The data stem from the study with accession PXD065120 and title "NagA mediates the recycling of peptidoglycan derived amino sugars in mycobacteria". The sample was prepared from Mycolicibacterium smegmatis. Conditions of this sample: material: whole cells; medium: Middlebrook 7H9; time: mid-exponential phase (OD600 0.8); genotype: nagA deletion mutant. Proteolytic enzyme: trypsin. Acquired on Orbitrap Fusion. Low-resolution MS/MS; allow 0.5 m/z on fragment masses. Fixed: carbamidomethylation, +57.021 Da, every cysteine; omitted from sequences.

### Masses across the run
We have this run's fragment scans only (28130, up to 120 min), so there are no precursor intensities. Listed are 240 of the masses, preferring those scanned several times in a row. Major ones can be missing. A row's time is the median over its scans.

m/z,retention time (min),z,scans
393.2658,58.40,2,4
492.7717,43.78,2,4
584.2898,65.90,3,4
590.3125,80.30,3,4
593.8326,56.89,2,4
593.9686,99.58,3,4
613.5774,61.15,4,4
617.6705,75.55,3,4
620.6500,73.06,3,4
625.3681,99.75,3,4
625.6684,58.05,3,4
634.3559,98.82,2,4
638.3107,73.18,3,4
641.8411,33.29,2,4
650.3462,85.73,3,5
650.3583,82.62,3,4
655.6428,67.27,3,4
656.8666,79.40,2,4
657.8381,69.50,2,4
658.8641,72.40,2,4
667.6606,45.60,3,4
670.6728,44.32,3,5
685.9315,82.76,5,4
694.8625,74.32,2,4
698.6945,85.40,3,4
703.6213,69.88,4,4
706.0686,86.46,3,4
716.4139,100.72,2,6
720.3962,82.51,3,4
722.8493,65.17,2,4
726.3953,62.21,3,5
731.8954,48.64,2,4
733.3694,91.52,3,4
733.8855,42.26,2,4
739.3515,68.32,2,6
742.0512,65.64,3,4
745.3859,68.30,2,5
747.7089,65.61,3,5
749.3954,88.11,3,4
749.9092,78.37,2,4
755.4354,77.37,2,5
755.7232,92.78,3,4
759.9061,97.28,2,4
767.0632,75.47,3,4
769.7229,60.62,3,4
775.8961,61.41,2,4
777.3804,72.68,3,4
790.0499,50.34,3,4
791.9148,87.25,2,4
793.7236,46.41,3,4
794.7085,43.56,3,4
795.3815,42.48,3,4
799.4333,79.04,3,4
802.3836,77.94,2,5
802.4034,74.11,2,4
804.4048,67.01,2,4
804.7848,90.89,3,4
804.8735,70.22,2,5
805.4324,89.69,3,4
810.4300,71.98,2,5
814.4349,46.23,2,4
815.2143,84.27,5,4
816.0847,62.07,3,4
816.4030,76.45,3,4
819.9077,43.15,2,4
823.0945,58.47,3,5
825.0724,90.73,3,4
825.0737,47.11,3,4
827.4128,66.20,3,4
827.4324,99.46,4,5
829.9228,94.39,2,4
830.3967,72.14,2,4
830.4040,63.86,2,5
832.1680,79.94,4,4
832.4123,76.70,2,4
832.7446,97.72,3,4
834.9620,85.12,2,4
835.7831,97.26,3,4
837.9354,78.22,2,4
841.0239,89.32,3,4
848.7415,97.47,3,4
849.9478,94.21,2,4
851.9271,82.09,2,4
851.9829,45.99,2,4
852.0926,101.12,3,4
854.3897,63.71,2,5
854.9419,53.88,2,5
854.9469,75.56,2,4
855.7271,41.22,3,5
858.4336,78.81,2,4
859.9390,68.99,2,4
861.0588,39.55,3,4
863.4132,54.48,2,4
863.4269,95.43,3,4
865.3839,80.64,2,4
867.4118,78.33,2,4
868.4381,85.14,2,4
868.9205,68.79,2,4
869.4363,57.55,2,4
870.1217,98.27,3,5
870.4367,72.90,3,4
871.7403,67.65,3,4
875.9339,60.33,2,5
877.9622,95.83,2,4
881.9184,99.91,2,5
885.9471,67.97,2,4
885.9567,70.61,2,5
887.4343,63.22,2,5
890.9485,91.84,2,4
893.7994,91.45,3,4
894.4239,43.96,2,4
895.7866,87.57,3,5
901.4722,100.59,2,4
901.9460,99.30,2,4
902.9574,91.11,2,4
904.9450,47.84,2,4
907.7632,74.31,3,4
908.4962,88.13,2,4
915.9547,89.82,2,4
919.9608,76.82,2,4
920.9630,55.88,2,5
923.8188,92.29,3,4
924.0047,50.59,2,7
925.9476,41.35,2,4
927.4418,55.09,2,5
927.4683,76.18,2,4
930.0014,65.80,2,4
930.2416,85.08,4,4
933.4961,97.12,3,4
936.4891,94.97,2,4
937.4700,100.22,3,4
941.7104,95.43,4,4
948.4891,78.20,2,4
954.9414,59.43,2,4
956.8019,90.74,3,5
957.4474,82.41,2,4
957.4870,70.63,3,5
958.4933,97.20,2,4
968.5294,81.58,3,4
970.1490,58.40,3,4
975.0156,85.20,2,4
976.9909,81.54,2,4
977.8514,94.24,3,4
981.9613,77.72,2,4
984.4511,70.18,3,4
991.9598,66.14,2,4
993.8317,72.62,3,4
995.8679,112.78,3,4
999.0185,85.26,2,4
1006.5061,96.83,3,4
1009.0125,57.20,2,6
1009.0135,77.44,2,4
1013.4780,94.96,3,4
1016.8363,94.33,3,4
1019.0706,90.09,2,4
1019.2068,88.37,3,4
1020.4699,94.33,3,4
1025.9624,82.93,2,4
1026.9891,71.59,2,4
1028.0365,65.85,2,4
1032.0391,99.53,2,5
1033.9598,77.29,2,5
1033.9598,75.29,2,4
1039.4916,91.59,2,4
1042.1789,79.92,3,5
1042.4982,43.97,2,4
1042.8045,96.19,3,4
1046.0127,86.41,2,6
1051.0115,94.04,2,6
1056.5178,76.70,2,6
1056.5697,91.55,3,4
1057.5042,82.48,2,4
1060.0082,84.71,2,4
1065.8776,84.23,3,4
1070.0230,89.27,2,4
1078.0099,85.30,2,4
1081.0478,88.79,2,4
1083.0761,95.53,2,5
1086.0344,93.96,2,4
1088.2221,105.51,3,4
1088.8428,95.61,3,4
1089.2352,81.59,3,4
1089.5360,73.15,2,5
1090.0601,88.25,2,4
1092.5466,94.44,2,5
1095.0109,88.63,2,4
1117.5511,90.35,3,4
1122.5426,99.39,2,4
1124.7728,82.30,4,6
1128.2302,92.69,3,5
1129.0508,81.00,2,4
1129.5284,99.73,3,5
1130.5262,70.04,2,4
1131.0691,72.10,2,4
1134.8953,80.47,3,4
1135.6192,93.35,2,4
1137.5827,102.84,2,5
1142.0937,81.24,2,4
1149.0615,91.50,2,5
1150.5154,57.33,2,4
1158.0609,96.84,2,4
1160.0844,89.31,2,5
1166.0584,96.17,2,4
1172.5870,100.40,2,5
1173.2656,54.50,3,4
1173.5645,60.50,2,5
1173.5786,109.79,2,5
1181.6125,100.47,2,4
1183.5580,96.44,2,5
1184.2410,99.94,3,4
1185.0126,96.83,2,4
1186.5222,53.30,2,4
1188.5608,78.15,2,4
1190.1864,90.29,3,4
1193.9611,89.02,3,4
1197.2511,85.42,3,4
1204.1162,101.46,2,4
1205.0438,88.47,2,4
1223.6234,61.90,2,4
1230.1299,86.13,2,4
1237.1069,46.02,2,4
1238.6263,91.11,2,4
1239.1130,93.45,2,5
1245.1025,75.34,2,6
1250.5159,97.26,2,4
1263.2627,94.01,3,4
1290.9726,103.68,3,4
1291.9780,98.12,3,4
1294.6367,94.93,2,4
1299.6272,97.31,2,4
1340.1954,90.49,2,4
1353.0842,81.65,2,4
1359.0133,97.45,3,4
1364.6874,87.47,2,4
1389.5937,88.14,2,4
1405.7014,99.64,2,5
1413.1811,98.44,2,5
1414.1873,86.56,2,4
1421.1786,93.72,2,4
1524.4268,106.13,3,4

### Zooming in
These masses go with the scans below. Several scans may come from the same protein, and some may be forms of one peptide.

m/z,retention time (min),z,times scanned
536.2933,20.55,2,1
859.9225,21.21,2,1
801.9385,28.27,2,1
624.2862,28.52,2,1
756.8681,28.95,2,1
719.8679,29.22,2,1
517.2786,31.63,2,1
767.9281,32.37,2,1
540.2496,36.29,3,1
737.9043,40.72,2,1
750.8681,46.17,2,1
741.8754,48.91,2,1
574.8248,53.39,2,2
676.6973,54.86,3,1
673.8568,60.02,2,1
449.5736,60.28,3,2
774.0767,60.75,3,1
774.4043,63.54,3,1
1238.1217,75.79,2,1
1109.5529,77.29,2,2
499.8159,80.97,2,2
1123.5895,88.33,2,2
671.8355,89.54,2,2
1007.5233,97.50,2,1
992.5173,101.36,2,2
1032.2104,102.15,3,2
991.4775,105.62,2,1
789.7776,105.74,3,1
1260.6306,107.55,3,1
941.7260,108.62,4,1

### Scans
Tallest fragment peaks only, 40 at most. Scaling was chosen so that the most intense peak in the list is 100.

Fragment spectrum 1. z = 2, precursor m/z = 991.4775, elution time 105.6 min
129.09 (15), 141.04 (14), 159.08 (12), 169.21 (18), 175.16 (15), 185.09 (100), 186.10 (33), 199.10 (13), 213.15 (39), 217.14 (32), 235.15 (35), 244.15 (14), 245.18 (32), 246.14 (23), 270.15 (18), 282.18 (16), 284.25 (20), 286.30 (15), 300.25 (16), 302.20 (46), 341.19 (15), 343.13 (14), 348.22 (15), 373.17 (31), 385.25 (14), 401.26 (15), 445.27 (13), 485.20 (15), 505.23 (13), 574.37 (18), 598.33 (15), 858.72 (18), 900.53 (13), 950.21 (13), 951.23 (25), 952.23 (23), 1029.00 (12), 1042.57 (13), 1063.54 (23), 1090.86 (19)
Plausible peptides:
1. MLGVIGGSGFYTFFGSDAR, 0.90
Identified fragments:
y1 175.16
a2 217.14
b2 245.18
b3-H2O 284.25
b3 302.20
y3-H2O 343.13
a4 373.17
b4 401.26
y5 505.23
y8 900.53
y9 1063.54

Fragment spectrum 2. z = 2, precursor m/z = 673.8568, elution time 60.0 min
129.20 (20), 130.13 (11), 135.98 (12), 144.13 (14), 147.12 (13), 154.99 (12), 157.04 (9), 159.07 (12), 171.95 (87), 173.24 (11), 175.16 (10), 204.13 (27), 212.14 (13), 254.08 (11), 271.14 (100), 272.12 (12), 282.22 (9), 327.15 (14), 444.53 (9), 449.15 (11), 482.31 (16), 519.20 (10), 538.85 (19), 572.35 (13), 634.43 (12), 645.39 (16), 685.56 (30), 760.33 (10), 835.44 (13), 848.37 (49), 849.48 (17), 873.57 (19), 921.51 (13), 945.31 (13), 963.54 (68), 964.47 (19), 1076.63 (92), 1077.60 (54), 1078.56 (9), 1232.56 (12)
Plausible peptides:
1. NGVLDYLRPDGK, 0.99
Identified fragments:
y1-H2O 129.20
Y immonium 135.98
a2 144.13
y1 147.12
b2-NH3 154.99
b2 171.95
y2 204.13
b3-NH3 254.08
b3 271.14
b5-NH3 or y8++ 482.31
y9++ 538.85
y5 572.35
b6-NH3 645.39
y6 685.56
y7 848.37
y7 isotope 849.48
y8 963.54
y8 isotope 964.47
y9 1076.63
y9 isotope 1077.60
y11 1232.56

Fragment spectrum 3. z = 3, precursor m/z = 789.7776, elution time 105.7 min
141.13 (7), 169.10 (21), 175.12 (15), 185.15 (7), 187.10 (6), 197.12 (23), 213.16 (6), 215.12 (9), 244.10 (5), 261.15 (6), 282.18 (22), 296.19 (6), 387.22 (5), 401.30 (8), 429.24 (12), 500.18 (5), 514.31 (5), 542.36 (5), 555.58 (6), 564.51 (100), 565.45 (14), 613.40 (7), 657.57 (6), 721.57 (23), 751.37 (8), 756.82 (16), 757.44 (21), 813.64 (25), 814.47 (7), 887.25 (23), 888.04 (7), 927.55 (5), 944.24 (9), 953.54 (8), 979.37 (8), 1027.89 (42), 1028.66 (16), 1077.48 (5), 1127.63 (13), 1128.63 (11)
Plausible peptides:
1. ITVPALFLAGAADPVLGFARPDR, 0.99
Identified fragments:
y1 175.12
a2 187.10
b2-H2O 197.12
b2 215.12
b3-H2O 296.19
y3 387.22
y10++ 564.51
y12++ 657.57
y14++ 721.57
y15++ 756.82
y16++ 813.64
y17++ 887.25
y19++ 979.37
y20++ 1027.89
y21++ 1077.48
y10 or y22++ 1127.63

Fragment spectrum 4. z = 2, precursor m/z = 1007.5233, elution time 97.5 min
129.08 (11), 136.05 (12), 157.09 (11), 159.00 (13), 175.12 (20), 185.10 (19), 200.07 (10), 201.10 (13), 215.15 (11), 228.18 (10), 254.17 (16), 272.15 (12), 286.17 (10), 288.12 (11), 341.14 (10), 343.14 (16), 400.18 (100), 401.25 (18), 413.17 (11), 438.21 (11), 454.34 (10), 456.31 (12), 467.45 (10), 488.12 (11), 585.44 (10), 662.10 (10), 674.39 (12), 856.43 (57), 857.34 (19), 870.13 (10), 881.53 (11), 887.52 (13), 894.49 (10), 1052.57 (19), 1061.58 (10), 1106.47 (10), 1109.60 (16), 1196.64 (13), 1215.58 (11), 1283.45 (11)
Plausible peptides:
1. GTLALFGASSGPVPPFDPQR, 0.99
Identified fragments:
y1-H2O 157.09
b2 159.00
y1 175.12
b3-H2O 254.17
b3 272.15
y2-NH3 286.17
b4 343.14
y3 400.18
y3 isotope 401.25
b5-H2O 438.21
b5 456.31
b6-H2O 585.44
y7 856.43
y7 isotope 857.34
b10-H2O 887.52
y9 1052.57
y10 1109.60
y11 1196.64

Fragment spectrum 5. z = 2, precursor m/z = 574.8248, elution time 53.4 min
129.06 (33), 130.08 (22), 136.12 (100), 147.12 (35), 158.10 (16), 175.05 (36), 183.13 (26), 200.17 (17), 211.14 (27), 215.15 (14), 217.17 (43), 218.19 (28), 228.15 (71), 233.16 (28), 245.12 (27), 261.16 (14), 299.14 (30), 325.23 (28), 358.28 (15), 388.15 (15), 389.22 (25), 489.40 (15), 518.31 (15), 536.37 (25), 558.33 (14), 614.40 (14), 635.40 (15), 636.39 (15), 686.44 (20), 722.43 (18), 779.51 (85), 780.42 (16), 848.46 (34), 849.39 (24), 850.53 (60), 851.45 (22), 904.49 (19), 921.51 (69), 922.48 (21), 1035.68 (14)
Plausible peptides:
1. LNAAGSVFLTR, 0.99
Identified fragments:
y1-NH3 158.10
y1 175.05
a2 200.17
b2-NH3 211.14
b2 228.15
b3 299.14
y3 389.22
y4-H2O or y10++ 518.31
y4 536.37
y5 635.40
y6 722.43
y7 779.51
y7 isotope 780.42
y8 850.53
y8 isotope 851.45
y9-NH3 904.49
y9 921.51
y9 isotope 922.48
y10 1035.68

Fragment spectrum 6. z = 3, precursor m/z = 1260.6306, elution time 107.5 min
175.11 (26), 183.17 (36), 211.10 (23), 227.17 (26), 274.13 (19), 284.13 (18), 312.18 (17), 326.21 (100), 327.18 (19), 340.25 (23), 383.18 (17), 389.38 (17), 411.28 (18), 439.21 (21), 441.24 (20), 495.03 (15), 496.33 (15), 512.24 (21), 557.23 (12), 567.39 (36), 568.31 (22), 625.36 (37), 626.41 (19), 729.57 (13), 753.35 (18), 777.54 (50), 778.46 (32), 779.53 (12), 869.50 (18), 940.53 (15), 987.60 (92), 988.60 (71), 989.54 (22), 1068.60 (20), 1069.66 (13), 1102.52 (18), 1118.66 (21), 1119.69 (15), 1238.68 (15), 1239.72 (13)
Plausible peptides:
1. ADPLDLQGAGDQGLM(ox)FGYAIGDTPELMPLPIALAHR, 0.90
Identified fragments:
y1 175.11
b3 284.13
y2 312.18
y3 383.18
y7++ 389.38
b9++ 441.24
y4 496.33
b5 512.24
y5 567.39
b6 625.36
b6 isotope 626.41
y13++ 729.57
b7 753.35
y7 777.54
y7 isotope 778.46
y9 987.60
y9 isotope 988.60
b22-H2O++ 1102.52
y10 1118.66
y10 isotope 1119.69
b13 1238.68
b13 isotope 1239.72

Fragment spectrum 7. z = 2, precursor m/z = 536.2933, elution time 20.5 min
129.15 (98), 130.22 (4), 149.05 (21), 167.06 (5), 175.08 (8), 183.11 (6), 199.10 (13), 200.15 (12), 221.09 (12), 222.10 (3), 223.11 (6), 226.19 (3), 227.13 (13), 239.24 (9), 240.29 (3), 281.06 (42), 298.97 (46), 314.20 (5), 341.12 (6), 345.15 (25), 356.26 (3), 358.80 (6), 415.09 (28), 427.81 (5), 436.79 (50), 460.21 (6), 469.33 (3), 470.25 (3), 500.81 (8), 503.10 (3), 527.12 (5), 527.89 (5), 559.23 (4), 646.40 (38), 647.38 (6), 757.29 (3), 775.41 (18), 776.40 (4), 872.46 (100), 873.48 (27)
Plausible peptides:
1. AKPESVDAVR, 0.99
Identified fragments:
y1 175.08
b2-NH3 183.11
b2 200.15
y3 345.15
y8++ 436.79
y4 460.21
y9++ 500.81
y5 559.23
y6 646.40
y6 isotope 647.38
y7 775.41
y7 isotope 776.40
y8 872.46
y8 isotope 873.48

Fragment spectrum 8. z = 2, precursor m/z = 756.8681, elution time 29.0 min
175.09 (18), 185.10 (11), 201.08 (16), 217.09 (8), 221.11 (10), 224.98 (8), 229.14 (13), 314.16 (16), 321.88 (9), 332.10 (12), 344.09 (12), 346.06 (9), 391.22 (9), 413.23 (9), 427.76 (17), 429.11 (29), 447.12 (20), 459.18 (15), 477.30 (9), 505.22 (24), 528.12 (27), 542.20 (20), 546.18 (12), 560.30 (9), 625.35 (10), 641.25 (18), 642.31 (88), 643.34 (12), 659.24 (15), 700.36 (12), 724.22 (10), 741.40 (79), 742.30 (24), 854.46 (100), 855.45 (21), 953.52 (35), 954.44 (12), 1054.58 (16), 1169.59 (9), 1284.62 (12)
Plausible peptides:
1. IDDDTVIVHNSER, 0.99
Identified fragments:
y1 175.09
a2 201.08
b2 229.14
b3 344.09
y3 391.22
y7++ 427.76
b4 459.18
y8++ 477.30
y4 505.22
b5-H2O 542.20
b5 560.30
y5-NH3 625.35
b6-H2O 641.25
y5 642.31
y5 isotope 643.34
b6 659.24
y12++ 700.36
y6 741.40
y6 isotope 742.30
y7 854.46
y7 isotope 855.45
y8 953.52
y8 isotope 954.44
y9 1054.58
y10 1169.59
y11 1284.62

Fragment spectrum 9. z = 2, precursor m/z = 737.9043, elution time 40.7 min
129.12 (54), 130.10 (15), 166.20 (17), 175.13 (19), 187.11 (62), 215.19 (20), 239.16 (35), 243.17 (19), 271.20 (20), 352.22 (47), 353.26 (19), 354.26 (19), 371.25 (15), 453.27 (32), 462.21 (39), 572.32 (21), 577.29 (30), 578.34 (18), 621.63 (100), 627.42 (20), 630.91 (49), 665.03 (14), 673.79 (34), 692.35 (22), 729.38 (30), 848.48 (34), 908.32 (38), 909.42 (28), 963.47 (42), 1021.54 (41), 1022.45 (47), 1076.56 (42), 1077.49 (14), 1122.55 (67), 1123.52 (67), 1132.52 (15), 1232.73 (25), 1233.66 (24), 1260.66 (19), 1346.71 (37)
Relative to scan 2, this peptide measures about 128.10 Da heavier. Shared peaks include scan 2's y5, y7, y8, y9 and y11.
Plausible peptides:
1. KNGVLDYLRPDGK, 0.99
Identified fragments:
y1-H2O 129.12
y2-NH3 187.11
a2 215.19
b2 243.17
a4 371.25
y5 572.32
b6 627.42
b12++ or y12-H2O++ 665.03
y12++ 673.79
y7 848.48
y8 963.47
y9 1076.56
y9 isotope 1077.49
y11 1232.73
y11 isotope 1233.66
y12 1346.71

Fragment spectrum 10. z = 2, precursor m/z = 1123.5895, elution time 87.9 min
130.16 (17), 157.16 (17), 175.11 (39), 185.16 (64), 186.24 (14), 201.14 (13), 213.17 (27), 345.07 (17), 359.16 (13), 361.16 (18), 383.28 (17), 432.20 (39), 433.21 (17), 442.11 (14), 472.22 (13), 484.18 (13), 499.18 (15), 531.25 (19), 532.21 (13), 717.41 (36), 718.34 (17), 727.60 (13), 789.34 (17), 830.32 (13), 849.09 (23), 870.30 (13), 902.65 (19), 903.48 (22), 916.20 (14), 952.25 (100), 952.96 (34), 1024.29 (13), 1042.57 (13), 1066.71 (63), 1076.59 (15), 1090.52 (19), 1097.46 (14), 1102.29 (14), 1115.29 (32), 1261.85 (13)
Plausible peptides:
1. DLDLLRPIYAPTAAYGHFGR, 0.60
Identified fragments:
y1-H2O 157.16
y1 175.11
a2 201.14
y3-H2O 361.16
y4-NH3 499.18
y7-H2O 789.34
y17++ 952.25
y10 1076.59

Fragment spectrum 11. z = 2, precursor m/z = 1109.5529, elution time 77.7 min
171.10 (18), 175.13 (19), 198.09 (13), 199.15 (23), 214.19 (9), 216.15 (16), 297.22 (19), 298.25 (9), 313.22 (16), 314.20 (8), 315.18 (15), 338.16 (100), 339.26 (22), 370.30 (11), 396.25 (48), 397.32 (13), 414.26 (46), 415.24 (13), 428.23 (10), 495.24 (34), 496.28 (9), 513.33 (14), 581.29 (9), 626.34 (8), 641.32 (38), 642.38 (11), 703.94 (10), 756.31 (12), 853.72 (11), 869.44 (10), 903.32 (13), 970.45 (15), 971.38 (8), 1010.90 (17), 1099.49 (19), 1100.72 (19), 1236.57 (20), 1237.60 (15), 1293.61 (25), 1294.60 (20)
Plausible peptides:
1. VVNTVLADLGHETLDTSDYR, 0.99
Identified fragments:
a2 171.10
y1 175.13
b2 199.15
b3 313.22
y2 338.16
b4-H2O 396.25
b4 414.26
b4 isotope 415.24
b5-H2O 495.24
b5 513.33
b6 626.34
y5 641.32
y5 isotope 642.38
y12++ 703.94
y6 756.31
y15++ 853.72
y7 869.44
y8 970.45
y8 isotope 971.38
y9 1099.49
y10 1236.57
y10 isotope 1237.60
y11 1293.61
y11 isotope 1294.60

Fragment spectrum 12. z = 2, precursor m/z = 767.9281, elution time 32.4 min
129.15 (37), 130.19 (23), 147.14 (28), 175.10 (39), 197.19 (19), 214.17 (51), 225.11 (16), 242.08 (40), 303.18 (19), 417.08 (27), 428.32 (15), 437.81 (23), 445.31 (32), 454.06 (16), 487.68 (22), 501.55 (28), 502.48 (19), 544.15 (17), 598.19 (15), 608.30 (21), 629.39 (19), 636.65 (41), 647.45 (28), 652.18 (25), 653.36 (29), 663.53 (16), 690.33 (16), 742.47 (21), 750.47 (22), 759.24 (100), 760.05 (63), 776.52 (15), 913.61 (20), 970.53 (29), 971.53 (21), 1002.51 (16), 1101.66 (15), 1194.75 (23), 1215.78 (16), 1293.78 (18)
Plausible peptides:
1. QLVSHGHFLVNGVK, 0.99
Identified fragments:
y1-H2O 129.15
y1 147.14
a2 214.17
b2-NH3 225.11
b2 242.08
y3 303.18
y4 417.08
b4 428.32
y11++ 598.19
y6 629.39
y12++ 647.45
b7-NH3 742.47
y7 776.52
y8 913.61
y9 970.53
y9 isotope 971.53
b9-NH3 1002.51
b10-NH3 1101.66
y11 1194.75
y12 1293.78

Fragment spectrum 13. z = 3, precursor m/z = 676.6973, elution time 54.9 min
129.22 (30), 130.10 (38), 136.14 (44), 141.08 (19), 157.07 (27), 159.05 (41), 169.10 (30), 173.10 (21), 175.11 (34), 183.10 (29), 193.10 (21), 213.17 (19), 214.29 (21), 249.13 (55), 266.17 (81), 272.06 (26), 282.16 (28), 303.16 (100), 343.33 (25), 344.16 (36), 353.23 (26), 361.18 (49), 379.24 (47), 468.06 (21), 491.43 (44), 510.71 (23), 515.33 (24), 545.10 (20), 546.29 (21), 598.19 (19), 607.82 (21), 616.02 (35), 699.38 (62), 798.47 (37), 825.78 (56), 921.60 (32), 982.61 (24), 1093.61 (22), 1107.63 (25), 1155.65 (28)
Plausible peptides:
1. HQIPALAAAGYHVLAPDQR, 0.99
Identified fragments:
Y immonium 136.14
y1-H2O 157.07
y1 175.11
b2-NH3 249.13
b2 266.17
y2 303.16
b3 379.24
y4 515.33
b12++ 616.02
y6 699.38
y7 798.47
y16++ 825.78
b11 1093.61
y10 1155.65

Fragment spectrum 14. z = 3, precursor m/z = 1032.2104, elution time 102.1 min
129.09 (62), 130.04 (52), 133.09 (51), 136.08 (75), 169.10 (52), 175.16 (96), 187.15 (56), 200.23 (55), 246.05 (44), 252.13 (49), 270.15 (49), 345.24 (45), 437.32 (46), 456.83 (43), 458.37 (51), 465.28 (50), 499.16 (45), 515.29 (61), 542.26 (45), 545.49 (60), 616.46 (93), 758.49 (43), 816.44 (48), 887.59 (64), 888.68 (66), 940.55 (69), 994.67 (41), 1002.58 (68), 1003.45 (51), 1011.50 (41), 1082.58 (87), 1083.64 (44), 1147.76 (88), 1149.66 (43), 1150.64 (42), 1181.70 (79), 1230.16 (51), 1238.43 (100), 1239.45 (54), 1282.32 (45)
Plausible peptides:
1. VRELTGGAGVAAVYDGVGATTFDASLASLAVR, 0.90
Identified fragments:
Y immonium 136.08
y1 175.16
y3 345.24
y4 458.37
y5 545.49
y6 616.46
y8 816.44
y9 887.59
b10 940.55
y10 1002.58
y10 isotope 1003.45
b11 1011.50
b12 1082.58
b12 isotope 1083.64
y11 1149.66
b13 1181.70

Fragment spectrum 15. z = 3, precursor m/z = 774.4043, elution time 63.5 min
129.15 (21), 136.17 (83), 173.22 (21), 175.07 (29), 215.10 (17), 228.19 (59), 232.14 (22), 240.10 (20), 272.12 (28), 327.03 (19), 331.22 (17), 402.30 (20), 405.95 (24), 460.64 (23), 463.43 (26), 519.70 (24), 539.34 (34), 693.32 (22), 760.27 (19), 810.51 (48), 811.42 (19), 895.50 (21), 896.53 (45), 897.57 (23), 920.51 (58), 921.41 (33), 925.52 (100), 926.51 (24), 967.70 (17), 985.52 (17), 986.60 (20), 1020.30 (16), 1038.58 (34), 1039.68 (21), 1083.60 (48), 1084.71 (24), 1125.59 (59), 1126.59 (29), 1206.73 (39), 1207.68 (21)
Plausible peptides:
1. ALQAGHDINYISLN(deam)GTLHAVGR, 0.95
Identified fragments:
Y immonium 136.17
y1 175.07
y2-NH3 215.10
y2 232.14
y3 331.22
y4 402.30
y8++ 405.95
b9++ 460.64
y9++ 463.43
y5 539.34
b7 693.32
y8 810.51
y8 isotope 811.42
b9 920.51
b9 isotope 921.41
y9 925.52
y9 isotope 926.51
y10 1038.58
y10 isotope 1039.68
b10 1083.60
b10 isotope 1084.71
y11 or y21++ 1125.59

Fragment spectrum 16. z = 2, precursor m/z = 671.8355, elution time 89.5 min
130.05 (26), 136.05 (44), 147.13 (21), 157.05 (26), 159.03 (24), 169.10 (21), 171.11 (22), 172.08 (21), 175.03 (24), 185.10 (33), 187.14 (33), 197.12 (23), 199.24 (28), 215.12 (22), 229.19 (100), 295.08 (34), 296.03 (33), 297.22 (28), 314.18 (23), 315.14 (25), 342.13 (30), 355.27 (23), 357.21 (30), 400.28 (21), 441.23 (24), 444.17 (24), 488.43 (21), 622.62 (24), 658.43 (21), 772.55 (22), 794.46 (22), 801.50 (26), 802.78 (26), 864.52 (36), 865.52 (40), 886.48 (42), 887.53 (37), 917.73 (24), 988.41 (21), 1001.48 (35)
Plausible peptides:
1. NAGASAGAVNFHAR, 0.60
2. GNGIDPLDWVEK, 0.20
The fragments do not clearly separate these candidates.
Identified fragments for the leading candidate:
y1-H2O 157.05
b2-NH3 169.10
y1 175.03
a3 215.12
b4 314.18
a6 444.17

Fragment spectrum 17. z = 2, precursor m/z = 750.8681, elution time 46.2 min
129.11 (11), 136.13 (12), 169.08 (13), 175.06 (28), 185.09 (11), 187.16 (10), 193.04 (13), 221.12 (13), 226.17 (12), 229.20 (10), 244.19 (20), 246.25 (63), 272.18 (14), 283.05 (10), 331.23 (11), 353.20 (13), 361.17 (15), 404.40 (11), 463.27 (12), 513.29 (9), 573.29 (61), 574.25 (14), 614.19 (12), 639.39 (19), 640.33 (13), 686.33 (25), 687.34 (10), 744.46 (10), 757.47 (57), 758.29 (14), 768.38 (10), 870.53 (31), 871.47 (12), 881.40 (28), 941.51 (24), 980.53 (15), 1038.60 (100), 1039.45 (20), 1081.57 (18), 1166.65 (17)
Plausible peptides:
1. SSSSNPALALPDDAR, 0.99
Identified fragments:
b2 or y1 175.06
y2-NH3 229.20
b3-H2O 244.19
y2 246.25
b4-H2O 331.23
y3 361.17
b5 463.27
y5 573.29
y5 isotope 574.25
b7-NH3 614.19
y6 686.33
y6 isotope 687.34
b8 744.46
y7 757.47
y7 isotope 758.29
y8 870.53
y8 isotope 871.47
y9 941.51
y10 1038.60
y10 isotope 1039.45

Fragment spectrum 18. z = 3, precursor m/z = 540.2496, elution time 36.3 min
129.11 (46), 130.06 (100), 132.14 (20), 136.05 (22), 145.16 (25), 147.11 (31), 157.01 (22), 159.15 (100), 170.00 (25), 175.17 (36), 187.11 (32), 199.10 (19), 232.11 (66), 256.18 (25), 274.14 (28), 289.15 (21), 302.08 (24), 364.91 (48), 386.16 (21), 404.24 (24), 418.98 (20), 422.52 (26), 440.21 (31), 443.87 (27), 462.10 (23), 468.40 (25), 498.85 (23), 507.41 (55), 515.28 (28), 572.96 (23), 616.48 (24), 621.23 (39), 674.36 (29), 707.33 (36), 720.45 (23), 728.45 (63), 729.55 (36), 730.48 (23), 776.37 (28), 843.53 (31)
Plausible peptides:
1. GSQDSDWDPVKDAAK, 0.99
Identified fragments:
y1-H2O 129.11
b2 145.16
y1 147.11
W immonium 159.15
b3-NH3 256.18
y3 289.15
y7++ 364.91
y4 404.24
y8++ 422.52
y9++ or y5-NH3 515.28
y10++ 572.96
y11++ 616.48
y7 728.45
y7 isotope 729.55
b7 776.37
y8 843.53

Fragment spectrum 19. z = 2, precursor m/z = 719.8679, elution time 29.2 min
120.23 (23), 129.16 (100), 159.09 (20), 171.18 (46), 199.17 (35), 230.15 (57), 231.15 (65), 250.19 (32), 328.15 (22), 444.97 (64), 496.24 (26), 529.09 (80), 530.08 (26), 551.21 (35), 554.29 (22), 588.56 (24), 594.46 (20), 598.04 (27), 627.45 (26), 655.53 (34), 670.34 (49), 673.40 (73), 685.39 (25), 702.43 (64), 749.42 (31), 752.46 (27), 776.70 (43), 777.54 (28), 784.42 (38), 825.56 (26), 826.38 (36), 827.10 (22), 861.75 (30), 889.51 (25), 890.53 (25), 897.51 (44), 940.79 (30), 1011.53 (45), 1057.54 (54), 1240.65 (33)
Plausible peptides:
1. VVTQNIDDLHER, 0.99
Identified fragments:
a2 171.18
b2 199.17
y4 554.29
a6 627.45
b6 655.53
y11++ 670.34
b7-H2O 752.46
y6 784.42
y7 897.51
y8 1011.53
y10 1240.65

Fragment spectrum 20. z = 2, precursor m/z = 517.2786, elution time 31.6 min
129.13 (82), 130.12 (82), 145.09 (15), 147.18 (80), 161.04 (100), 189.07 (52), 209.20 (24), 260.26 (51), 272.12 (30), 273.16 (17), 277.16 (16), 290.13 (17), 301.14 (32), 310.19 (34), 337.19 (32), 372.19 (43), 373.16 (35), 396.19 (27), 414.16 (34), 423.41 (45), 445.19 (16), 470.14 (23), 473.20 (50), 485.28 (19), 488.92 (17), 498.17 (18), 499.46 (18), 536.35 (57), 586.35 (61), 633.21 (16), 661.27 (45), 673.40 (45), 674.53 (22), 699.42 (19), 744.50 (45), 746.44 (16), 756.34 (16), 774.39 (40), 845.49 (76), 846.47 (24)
Plausible peptides:
1. GMTAHYLLK, 0.99
Identified fragments:
y1-H2O 129.13
y1 147.18
a2 161.04
b2 189.07
y2 260.26
b3-H2O 272.12
b3 290.13
y5++ 337.19
y7++ 423.41
y8++ 488.92
b5 498.17
y4 536.35
b6 661.27
y5 673.40
y5 isotope 674.53
y6 744.50
b7-H2O 756.34
b7 774.39
y7 845.49
y7 isotope 846.47

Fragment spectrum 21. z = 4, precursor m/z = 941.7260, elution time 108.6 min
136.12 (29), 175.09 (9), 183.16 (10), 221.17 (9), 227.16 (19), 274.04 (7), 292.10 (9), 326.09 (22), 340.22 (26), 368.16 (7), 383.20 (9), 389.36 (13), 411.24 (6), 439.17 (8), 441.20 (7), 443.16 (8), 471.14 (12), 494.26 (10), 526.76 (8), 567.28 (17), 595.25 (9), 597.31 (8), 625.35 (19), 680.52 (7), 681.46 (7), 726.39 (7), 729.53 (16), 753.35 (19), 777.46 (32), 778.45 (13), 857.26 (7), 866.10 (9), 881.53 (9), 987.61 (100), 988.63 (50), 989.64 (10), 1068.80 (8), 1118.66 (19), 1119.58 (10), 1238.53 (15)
Relative to scan 6, the neutral mass is about 16.00 Da lighter. Shared peaks include that scan's y1, y3, y5, y7, y7++, y9, y10 and y13++.
Plausible peptides:
1. ADPLDLQGAGDQGLMFGYAIGDTPELMPLPIALAHR, 0.90
Identified fragments:
Y immonium 136.12
y1 175.09
y3 383.20
y7++ 389.36
b9++ 441.20
b5-H2O or y9++ 494.26
y5 567.28
a6 597.31
b6 625.35
y6 680.52
y13++ 729.53
b7 753.35
y7 777.46
y7 isotope 778.45
y16++ 866.10
b9 881.53
y9 987.61
y9 isotope 988.63
y10 1118.66
y10 isotope 1119.58
b13 1238.53

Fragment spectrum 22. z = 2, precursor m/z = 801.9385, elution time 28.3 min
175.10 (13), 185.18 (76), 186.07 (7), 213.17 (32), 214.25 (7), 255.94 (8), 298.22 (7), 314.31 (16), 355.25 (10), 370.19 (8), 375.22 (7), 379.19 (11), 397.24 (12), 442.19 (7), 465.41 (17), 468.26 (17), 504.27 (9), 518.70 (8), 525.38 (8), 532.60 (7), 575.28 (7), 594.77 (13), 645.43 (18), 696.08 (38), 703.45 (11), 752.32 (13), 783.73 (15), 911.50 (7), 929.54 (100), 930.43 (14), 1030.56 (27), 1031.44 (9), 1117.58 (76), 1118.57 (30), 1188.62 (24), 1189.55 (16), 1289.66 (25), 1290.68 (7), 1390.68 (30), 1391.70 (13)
Plausible peptides:
1. VITTASTPEKAELSR, 0.99
Identified fragments:
y1 175.10
a2 185.18
b2 213.17
b3 314.31
y3 375.22
b4-H2O 397.24
y8++ 465.41
b5-H2O 468.26
y4 504.27
y5 575.28
y11++ 594.77
y12++ 645.43
y13++ 696.08
y6 703.45
y14++ 752.32
y8-H2O 911.50
y8 929.54
y8 isotope 930.43
y9 1030.56
y9 isotope 1031.44
y10 1117.58
y10 isotope 1118.57
y11 1188.62
y11 isotope 1189.55
y12 1289.66
y12 isotope 1290.68
y13 1390.68
y13 isotope 1391.70

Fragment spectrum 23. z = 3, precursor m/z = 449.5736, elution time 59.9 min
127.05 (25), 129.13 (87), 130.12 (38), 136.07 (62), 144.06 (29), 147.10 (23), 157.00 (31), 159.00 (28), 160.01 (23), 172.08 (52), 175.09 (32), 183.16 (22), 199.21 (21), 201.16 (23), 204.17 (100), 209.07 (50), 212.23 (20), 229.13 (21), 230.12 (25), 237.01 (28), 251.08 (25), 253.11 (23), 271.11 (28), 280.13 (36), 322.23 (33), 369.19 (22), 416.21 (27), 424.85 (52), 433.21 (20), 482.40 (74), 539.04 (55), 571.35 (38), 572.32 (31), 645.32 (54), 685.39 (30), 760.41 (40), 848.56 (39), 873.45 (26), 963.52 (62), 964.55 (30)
Same neutral mass as scan 2, at another charge and at about the same time. The peaks in common include scan 2's b2, b3, y1, y2, y6, y7, y8 and y9++.
Plausible peptides:
1. NGVLDYLRPDGK, 0.99
Identified fragments:
y1-H2O 129.13
Y immonium 136.07
a2 144.06
y1 147.10
b2 172.08
y2 204.17
y6+++ 229.13
b3-H2O 253.11
b3 271.11
y8+++ 322.23
y4 416.21
y7++ 424.85
y8++ 482.40
y9++ 539.04
y6 685.39
y7 848.56
y8 963.52
y8 isotope 964.55

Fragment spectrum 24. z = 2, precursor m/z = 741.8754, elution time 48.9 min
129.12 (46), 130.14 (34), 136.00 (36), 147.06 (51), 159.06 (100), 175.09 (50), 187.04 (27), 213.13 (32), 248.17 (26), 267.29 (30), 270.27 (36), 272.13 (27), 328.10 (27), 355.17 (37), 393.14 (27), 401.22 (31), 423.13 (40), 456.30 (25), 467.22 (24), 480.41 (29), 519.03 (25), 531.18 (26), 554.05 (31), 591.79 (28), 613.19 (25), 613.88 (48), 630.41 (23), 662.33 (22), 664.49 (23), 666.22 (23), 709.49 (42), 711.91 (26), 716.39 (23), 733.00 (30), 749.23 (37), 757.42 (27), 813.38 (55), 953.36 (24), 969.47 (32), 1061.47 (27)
Plausible peptides:
1. DRILDIGYDSSTK, 0.99
Identified fragments:
y1-H2O 129.12
Y immonium 136.00
y1 147.06
y2 248.17
b2 272.13
b4-H2O 480.41
b9++ 531.18
b5 613.19
precursor-H2O++ 733.00
y7 757.42
b9 1061.47

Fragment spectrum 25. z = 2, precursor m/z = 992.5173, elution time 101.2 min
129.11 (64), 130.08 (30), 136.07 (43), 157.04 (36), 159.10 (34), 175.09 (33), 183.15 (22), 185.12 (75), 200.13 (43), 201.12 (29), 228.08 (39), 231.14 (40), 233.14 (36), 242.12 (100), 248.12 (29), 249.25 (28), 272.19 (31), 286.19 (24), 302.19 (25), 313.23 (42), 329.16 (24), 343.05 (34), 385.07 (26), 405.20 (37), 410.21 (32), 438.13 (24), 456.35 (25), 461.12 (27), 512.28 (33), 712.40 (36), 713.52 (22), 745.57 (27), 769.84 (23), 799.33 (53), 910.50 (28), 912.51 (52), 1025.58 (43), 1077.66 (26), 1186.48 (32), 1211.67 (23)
Plausible peptides:
1. LAGVDGPYSVLLSAETYTK, 0.99
Identified fragments:
y1-H2O 129.11
Y immonium 136.07
a2 157.04
b2 185.12
y2-NH3 231.14
b3 242.12
y2 248.12
a4 313.23
b5-H2O 438.13
b5 456.35
y4 512.28
y6 712.40
y6 isotope 713.52
y7 799.33
y8 912.51
y9 1025.58
y11 1211.67

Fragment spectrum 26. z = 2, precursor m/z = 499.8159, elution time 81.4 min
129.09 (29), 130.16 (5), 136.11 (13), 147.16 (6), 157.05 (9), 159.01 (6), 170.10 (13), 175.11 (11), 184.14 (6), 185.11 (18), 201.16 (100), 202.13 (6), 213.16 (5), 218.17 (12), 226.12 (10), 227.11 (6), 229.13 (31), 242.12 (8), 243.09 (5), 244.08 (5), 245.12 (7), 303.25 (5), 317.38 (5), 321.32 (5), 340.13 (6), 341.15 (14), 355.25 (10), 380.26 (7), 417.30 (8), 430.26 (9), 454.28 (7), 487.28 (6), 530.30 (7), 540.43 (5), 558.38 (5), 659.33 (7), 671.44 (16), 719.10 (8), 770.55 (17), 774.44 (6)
Plausible peptides:
1. DLVLQLVAK, 0.99
Identified fragments:
y1-H2O 129.09
y1 147.16
a2 201.16
y2 218.17
b2 229.13
y3 317.38
y4 430.26
y5-H2O 540.43
y5 558.38
y6 671.44
y7 770.55

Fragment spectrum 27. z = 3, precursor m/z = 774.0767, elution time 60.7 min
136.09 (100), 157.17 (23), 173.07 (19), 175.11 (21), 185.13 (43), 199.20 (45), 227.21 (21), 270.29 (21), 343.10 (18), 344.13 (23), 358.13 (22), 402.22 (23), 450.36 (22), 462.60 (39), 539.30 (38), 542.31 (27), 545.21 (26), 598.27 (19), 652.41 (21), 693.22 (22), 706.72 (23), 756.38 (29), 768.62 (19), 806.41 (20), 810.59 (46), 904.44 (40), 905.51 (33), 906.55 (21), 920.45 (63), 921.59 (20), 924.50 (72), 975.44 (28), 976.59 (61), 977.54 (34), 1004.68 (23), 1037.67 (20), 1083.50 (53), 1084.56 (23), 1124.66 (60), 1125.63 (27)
Relative to scan 15, this peptide measures about 0.98 Da lighter. Recurring here: that scan's b7, b9, b10, y1, y4, y5 and y8.
Plausible peptides:
1. ALQAGHDINYISLNGTLHAVGR, 0.99
Identified fragments:
Y immonium 136.09
y1 175.11
b2 185.13
y5++ 270.29
y4 402.22
y5 539.30
b10++ 542.31
y6 652.41
b7 693.22
b14++ 756.38
b8 806.41
y8 810.59
b9 920.45
b9 isotope 921.59
y9 924.50
y19++ 1004.68
y10 1037.67
b10 1083.50
b10 isotope 1084.56
y11 1124.66
y11 isotope 1125.63

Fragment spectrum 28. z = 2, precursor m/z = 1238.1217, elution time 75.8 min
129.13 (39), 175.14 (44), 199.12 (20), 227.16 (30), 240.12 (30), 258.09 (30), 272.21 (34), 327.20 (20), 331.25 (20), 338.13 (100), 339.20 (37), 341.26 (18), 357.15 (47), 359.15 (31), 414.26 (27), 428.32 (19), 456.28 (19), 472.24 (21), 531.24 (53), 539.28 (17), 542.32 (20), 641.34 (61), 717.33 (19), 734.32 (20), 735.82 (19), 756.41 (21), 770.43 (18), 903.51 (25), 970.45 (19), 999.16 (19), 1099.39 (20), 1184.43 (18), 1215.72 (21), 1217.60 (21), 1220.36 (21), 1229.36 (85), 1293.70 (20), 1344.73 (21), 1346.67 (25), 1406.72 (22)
Against scan 11, this peptide measures about 257.14 Da heavier. Shared peaks include that scan's y1, y2, y5, y6, y8, y9 and y11. Shifted by that mass: that scan's b2 to 456.28 (b4 here), b5 to 770.43 (b7 here).
Plausible peptides:
1. EKVVNTVLADLGHETLDTSDYR, 0.99
Identified fragments:
y1 175.14
b2-H2O 240.12
b2 258.09
y2 338.13
b3 357.15
a4 428.32
b4 456.28
a5 542.32
y5 641.34
y6 756.41
b7 770.43
y8 970.45
y9 1099.39
precursor-H2O++ 1229.36
y11 1293.70
y12 1406.72

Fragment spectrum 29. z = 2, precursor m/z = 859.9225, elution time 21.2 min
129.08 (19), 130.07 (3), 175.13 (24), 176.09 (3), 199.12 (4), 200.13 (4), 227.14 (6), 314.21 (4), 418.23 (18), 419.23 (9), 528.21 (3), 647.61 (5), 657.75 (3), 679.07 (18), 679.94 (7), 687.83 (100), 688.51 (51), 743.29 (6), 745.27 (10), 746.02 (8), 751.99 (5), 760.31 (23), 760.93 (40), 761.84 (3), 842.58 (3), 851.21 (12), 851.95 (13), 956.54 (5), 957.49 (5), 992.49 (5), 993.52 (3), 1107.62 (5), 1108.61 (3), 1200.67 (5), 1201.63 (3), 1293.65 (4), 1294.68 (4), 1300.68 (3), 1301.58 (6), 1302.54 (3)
Compared with scan 7, this peptide measures about 647.26 Da heavier. Shifted by that mass, divided by the ion's charge: that scan's y3 to 992.49 (y8 here), y4 to 1107.62 (y9 here), y8++ to 760.31 (y13++ here).
Plausible peptides:
1. AKPESVDAVREECTK, 0.90
Identified fragments:
y1-H2O 129.08
y13++ 760.31
precursor-H2O++ 851.21
y8 992.49
y8 isotope 993.52
y9 1107.62
y9 isotope 1108.61
b12-NH3 1294.68

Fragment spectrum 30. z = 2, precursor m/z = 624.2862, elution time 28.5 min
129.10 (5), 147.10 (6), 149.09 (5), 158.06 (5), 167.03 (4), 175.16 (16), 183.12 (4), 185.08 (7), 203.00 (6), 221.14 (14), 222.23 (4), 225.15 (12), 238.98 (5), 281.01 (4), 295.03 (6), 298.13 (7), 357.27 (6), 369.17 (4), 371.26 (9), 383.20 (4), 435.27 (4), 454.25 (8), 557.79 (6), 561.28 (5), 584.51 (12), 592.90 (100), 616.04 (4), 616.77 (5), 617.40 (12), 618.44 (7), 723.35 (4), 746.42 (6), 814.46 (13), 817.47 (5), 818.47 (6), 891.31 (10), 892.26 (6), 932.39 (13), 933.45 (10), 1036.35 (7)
Plausible peptides:
1. DSLDAEYAAHR, 0.99
Identified fragments:
y1-NH3 158.06
y1 175.16
b2-H2O 185.08
b2 203.00
b3-H2O 298.13
y3 383.20
y4 454.25
y5 617.40
y6 746.42
y7 817.47
y8 932.39
y8 isotope 933.45

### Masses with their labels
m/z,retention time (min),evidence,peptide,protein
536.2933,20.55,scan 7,AKPESVDAVR,Antibiotic biosynthesis monooxygenase (I7G754)
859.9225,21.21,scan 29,AKPESVDAVREECTK,Antibiotic biosynthesis monooxygenase (I7G754)
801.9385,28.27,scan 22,VITTASTPEKAELSR,Quinone reductase qor (NADPH:quinone reductase) (Zeta-crystallin protein) (I7G8G0)
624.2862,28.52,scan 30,DSLDAEYAAHR,DNA 3'-5' helicase (A0R451)
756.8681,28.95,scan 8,IDDDTVIVHNSER,DNA 3'-5' helicase (A0R451)
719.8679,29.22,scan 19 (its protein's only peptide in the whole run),VVTQNIDDLHER,sir2 (rests on one peptide)
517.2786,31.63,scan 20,GMTAHYLLK,Quinone reductase qor (NADPH:quinone reductase) (Zeta-crystallin protein) (I7G8G0)
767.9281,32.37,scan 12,QLVSHGHFLVNGVK,rpsD
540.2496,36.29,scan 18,GSQDSDWDPVKDAAK,Type 1 encapsulin shell protein (A0R4H0)
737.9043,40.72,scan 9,KNGVLDYLRPDGK,metK
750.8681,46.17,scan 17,SSSSNPALALPDDAR,Type 1 encapsulin shell protein (A0R4H0)
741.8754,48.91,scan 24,DRILDIGYDSSTK,metK
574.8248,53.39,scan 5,LNAAGSVFLTR,Quinone reductase qor (NADPH:quinone reductase) (Zeta-crystallin protein) (I7G8G0)
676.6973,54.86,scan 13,HQIPALAAAGYHVLAPDQR,Epoxide hydrolase (A0R589)
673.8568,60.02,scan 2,NGVLDYLRPDGK,metK
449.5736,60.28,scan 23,NGVLDYLRPDGK,metK
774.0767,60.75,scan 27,ALQAGHDINYISLNGTLHAVGR,Alpha-methylacyl-CoA racemase (I7GEX0)
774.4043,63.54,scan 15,ALQAGHDINYISLN(deam)GTLHAVGR,Alpha-methylacyl-CoA racemase (I7GEX0)
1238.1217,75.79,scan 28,EKVVNTVLADLGHETLDTSDYR,metK
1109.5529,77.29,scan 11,VVNTVLADLGHETLDTSDYR,metK
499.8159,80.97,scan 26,DLVLQLVAK,Alpha-methylacyl-CoA racemase (I7GEX0)
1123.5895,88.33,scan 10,DLDLLRPIYAPTAAYGHFGR (uncertain),"metK, if the peptide is right"
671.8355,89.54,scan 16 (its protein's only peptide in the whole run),NAGASAGAVNFHAR (uncertain),"DUF6285 domain-containing protein (I7G763), if the peptide is right (rests on one peptide)"
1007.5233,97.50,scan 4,GTLALFGASSGPVPPFDPQR,Quinone reductase qor (NADPH:quinone reductase) (Zeta-crystallin protein) (I7G8G0)
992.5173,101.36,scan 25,LAGVDGPYSVLLSAETYTK,Type 1 encapsulin shell protein (A0R4H0)
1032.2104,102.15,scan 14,VRELTGGAGVAAVYDGVGATTFDASLASLAVR,Quinone reductase qor (NADPH:quinone reductase) (Zeta-crystallin protein) (I7G8G0)
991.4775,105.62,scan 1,MLGVIGGSGFYTFFGSDAR,mtnP
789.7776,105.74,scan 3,ITVPALFLAGAADPVLGFARPDR,Epoxide hydrolase (A0R589)
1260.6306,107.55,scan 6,ADPLDLQGAGDQGLM(ox)FGYAIGDTPELMPLPIALAHR,metK
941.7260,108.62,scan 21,ADPLDLQGAGDQGLMFGYAIGDTPELMPLPIALAHR,metK

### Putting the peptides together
- Scans 2, 6, 9, 11, 21, 23, 24 and 28: 6 peptides of S-adenosylmethionine synthase (metK, A0QWT3). These scans cover residues 72-84, 120-155, 165-177 and 217-238 of its 399 residues. Scan 10 may belong here too.
- Scans 3 and 13: 2 peptides of Epoxide hydrolase (MSMEG_6106, A0R589). These scans cover residues 44-62 and 258-280 of its 323 residues.
- Scans 4, 5, 14, 20 and 22: 5 peptides of Quinone reductase qor (NADPH:quinone reductase) (Zeta-crystallin protein) (MSMEI_3027, I7G8G0). These scans cover residues 122-130, 165-179 and 202-264 of its 326 residues.
- Scans 7 and 29: 2 peptides of Antibiotic biosynthesis monooxygenase (MSMEI_2623, I7G754). These scans cover residues 11-25 of its 104 residues.
- Scans 8 and 30: 2 peptides of DNA 3'-5' helicase (MSMEG_5706, A0R451). These scans cover residues 169-181 and 551-561 of its 585 residues.
- Scans 15, 26 and 27: 2 peptides of Alpha-methylacyl-CoA racemase (MSMEI_5050, I7GEX0). These scans cover residues 71-79 and 124-145 of its 363 residues.
- Scans 17, 18 and 25: 3 peptides of Type 1 encapsulin shell protein (MSMEG_5830, A0R4H0). These scans cover residues 95-109, 133-147 and 162-180 of its 265 residues.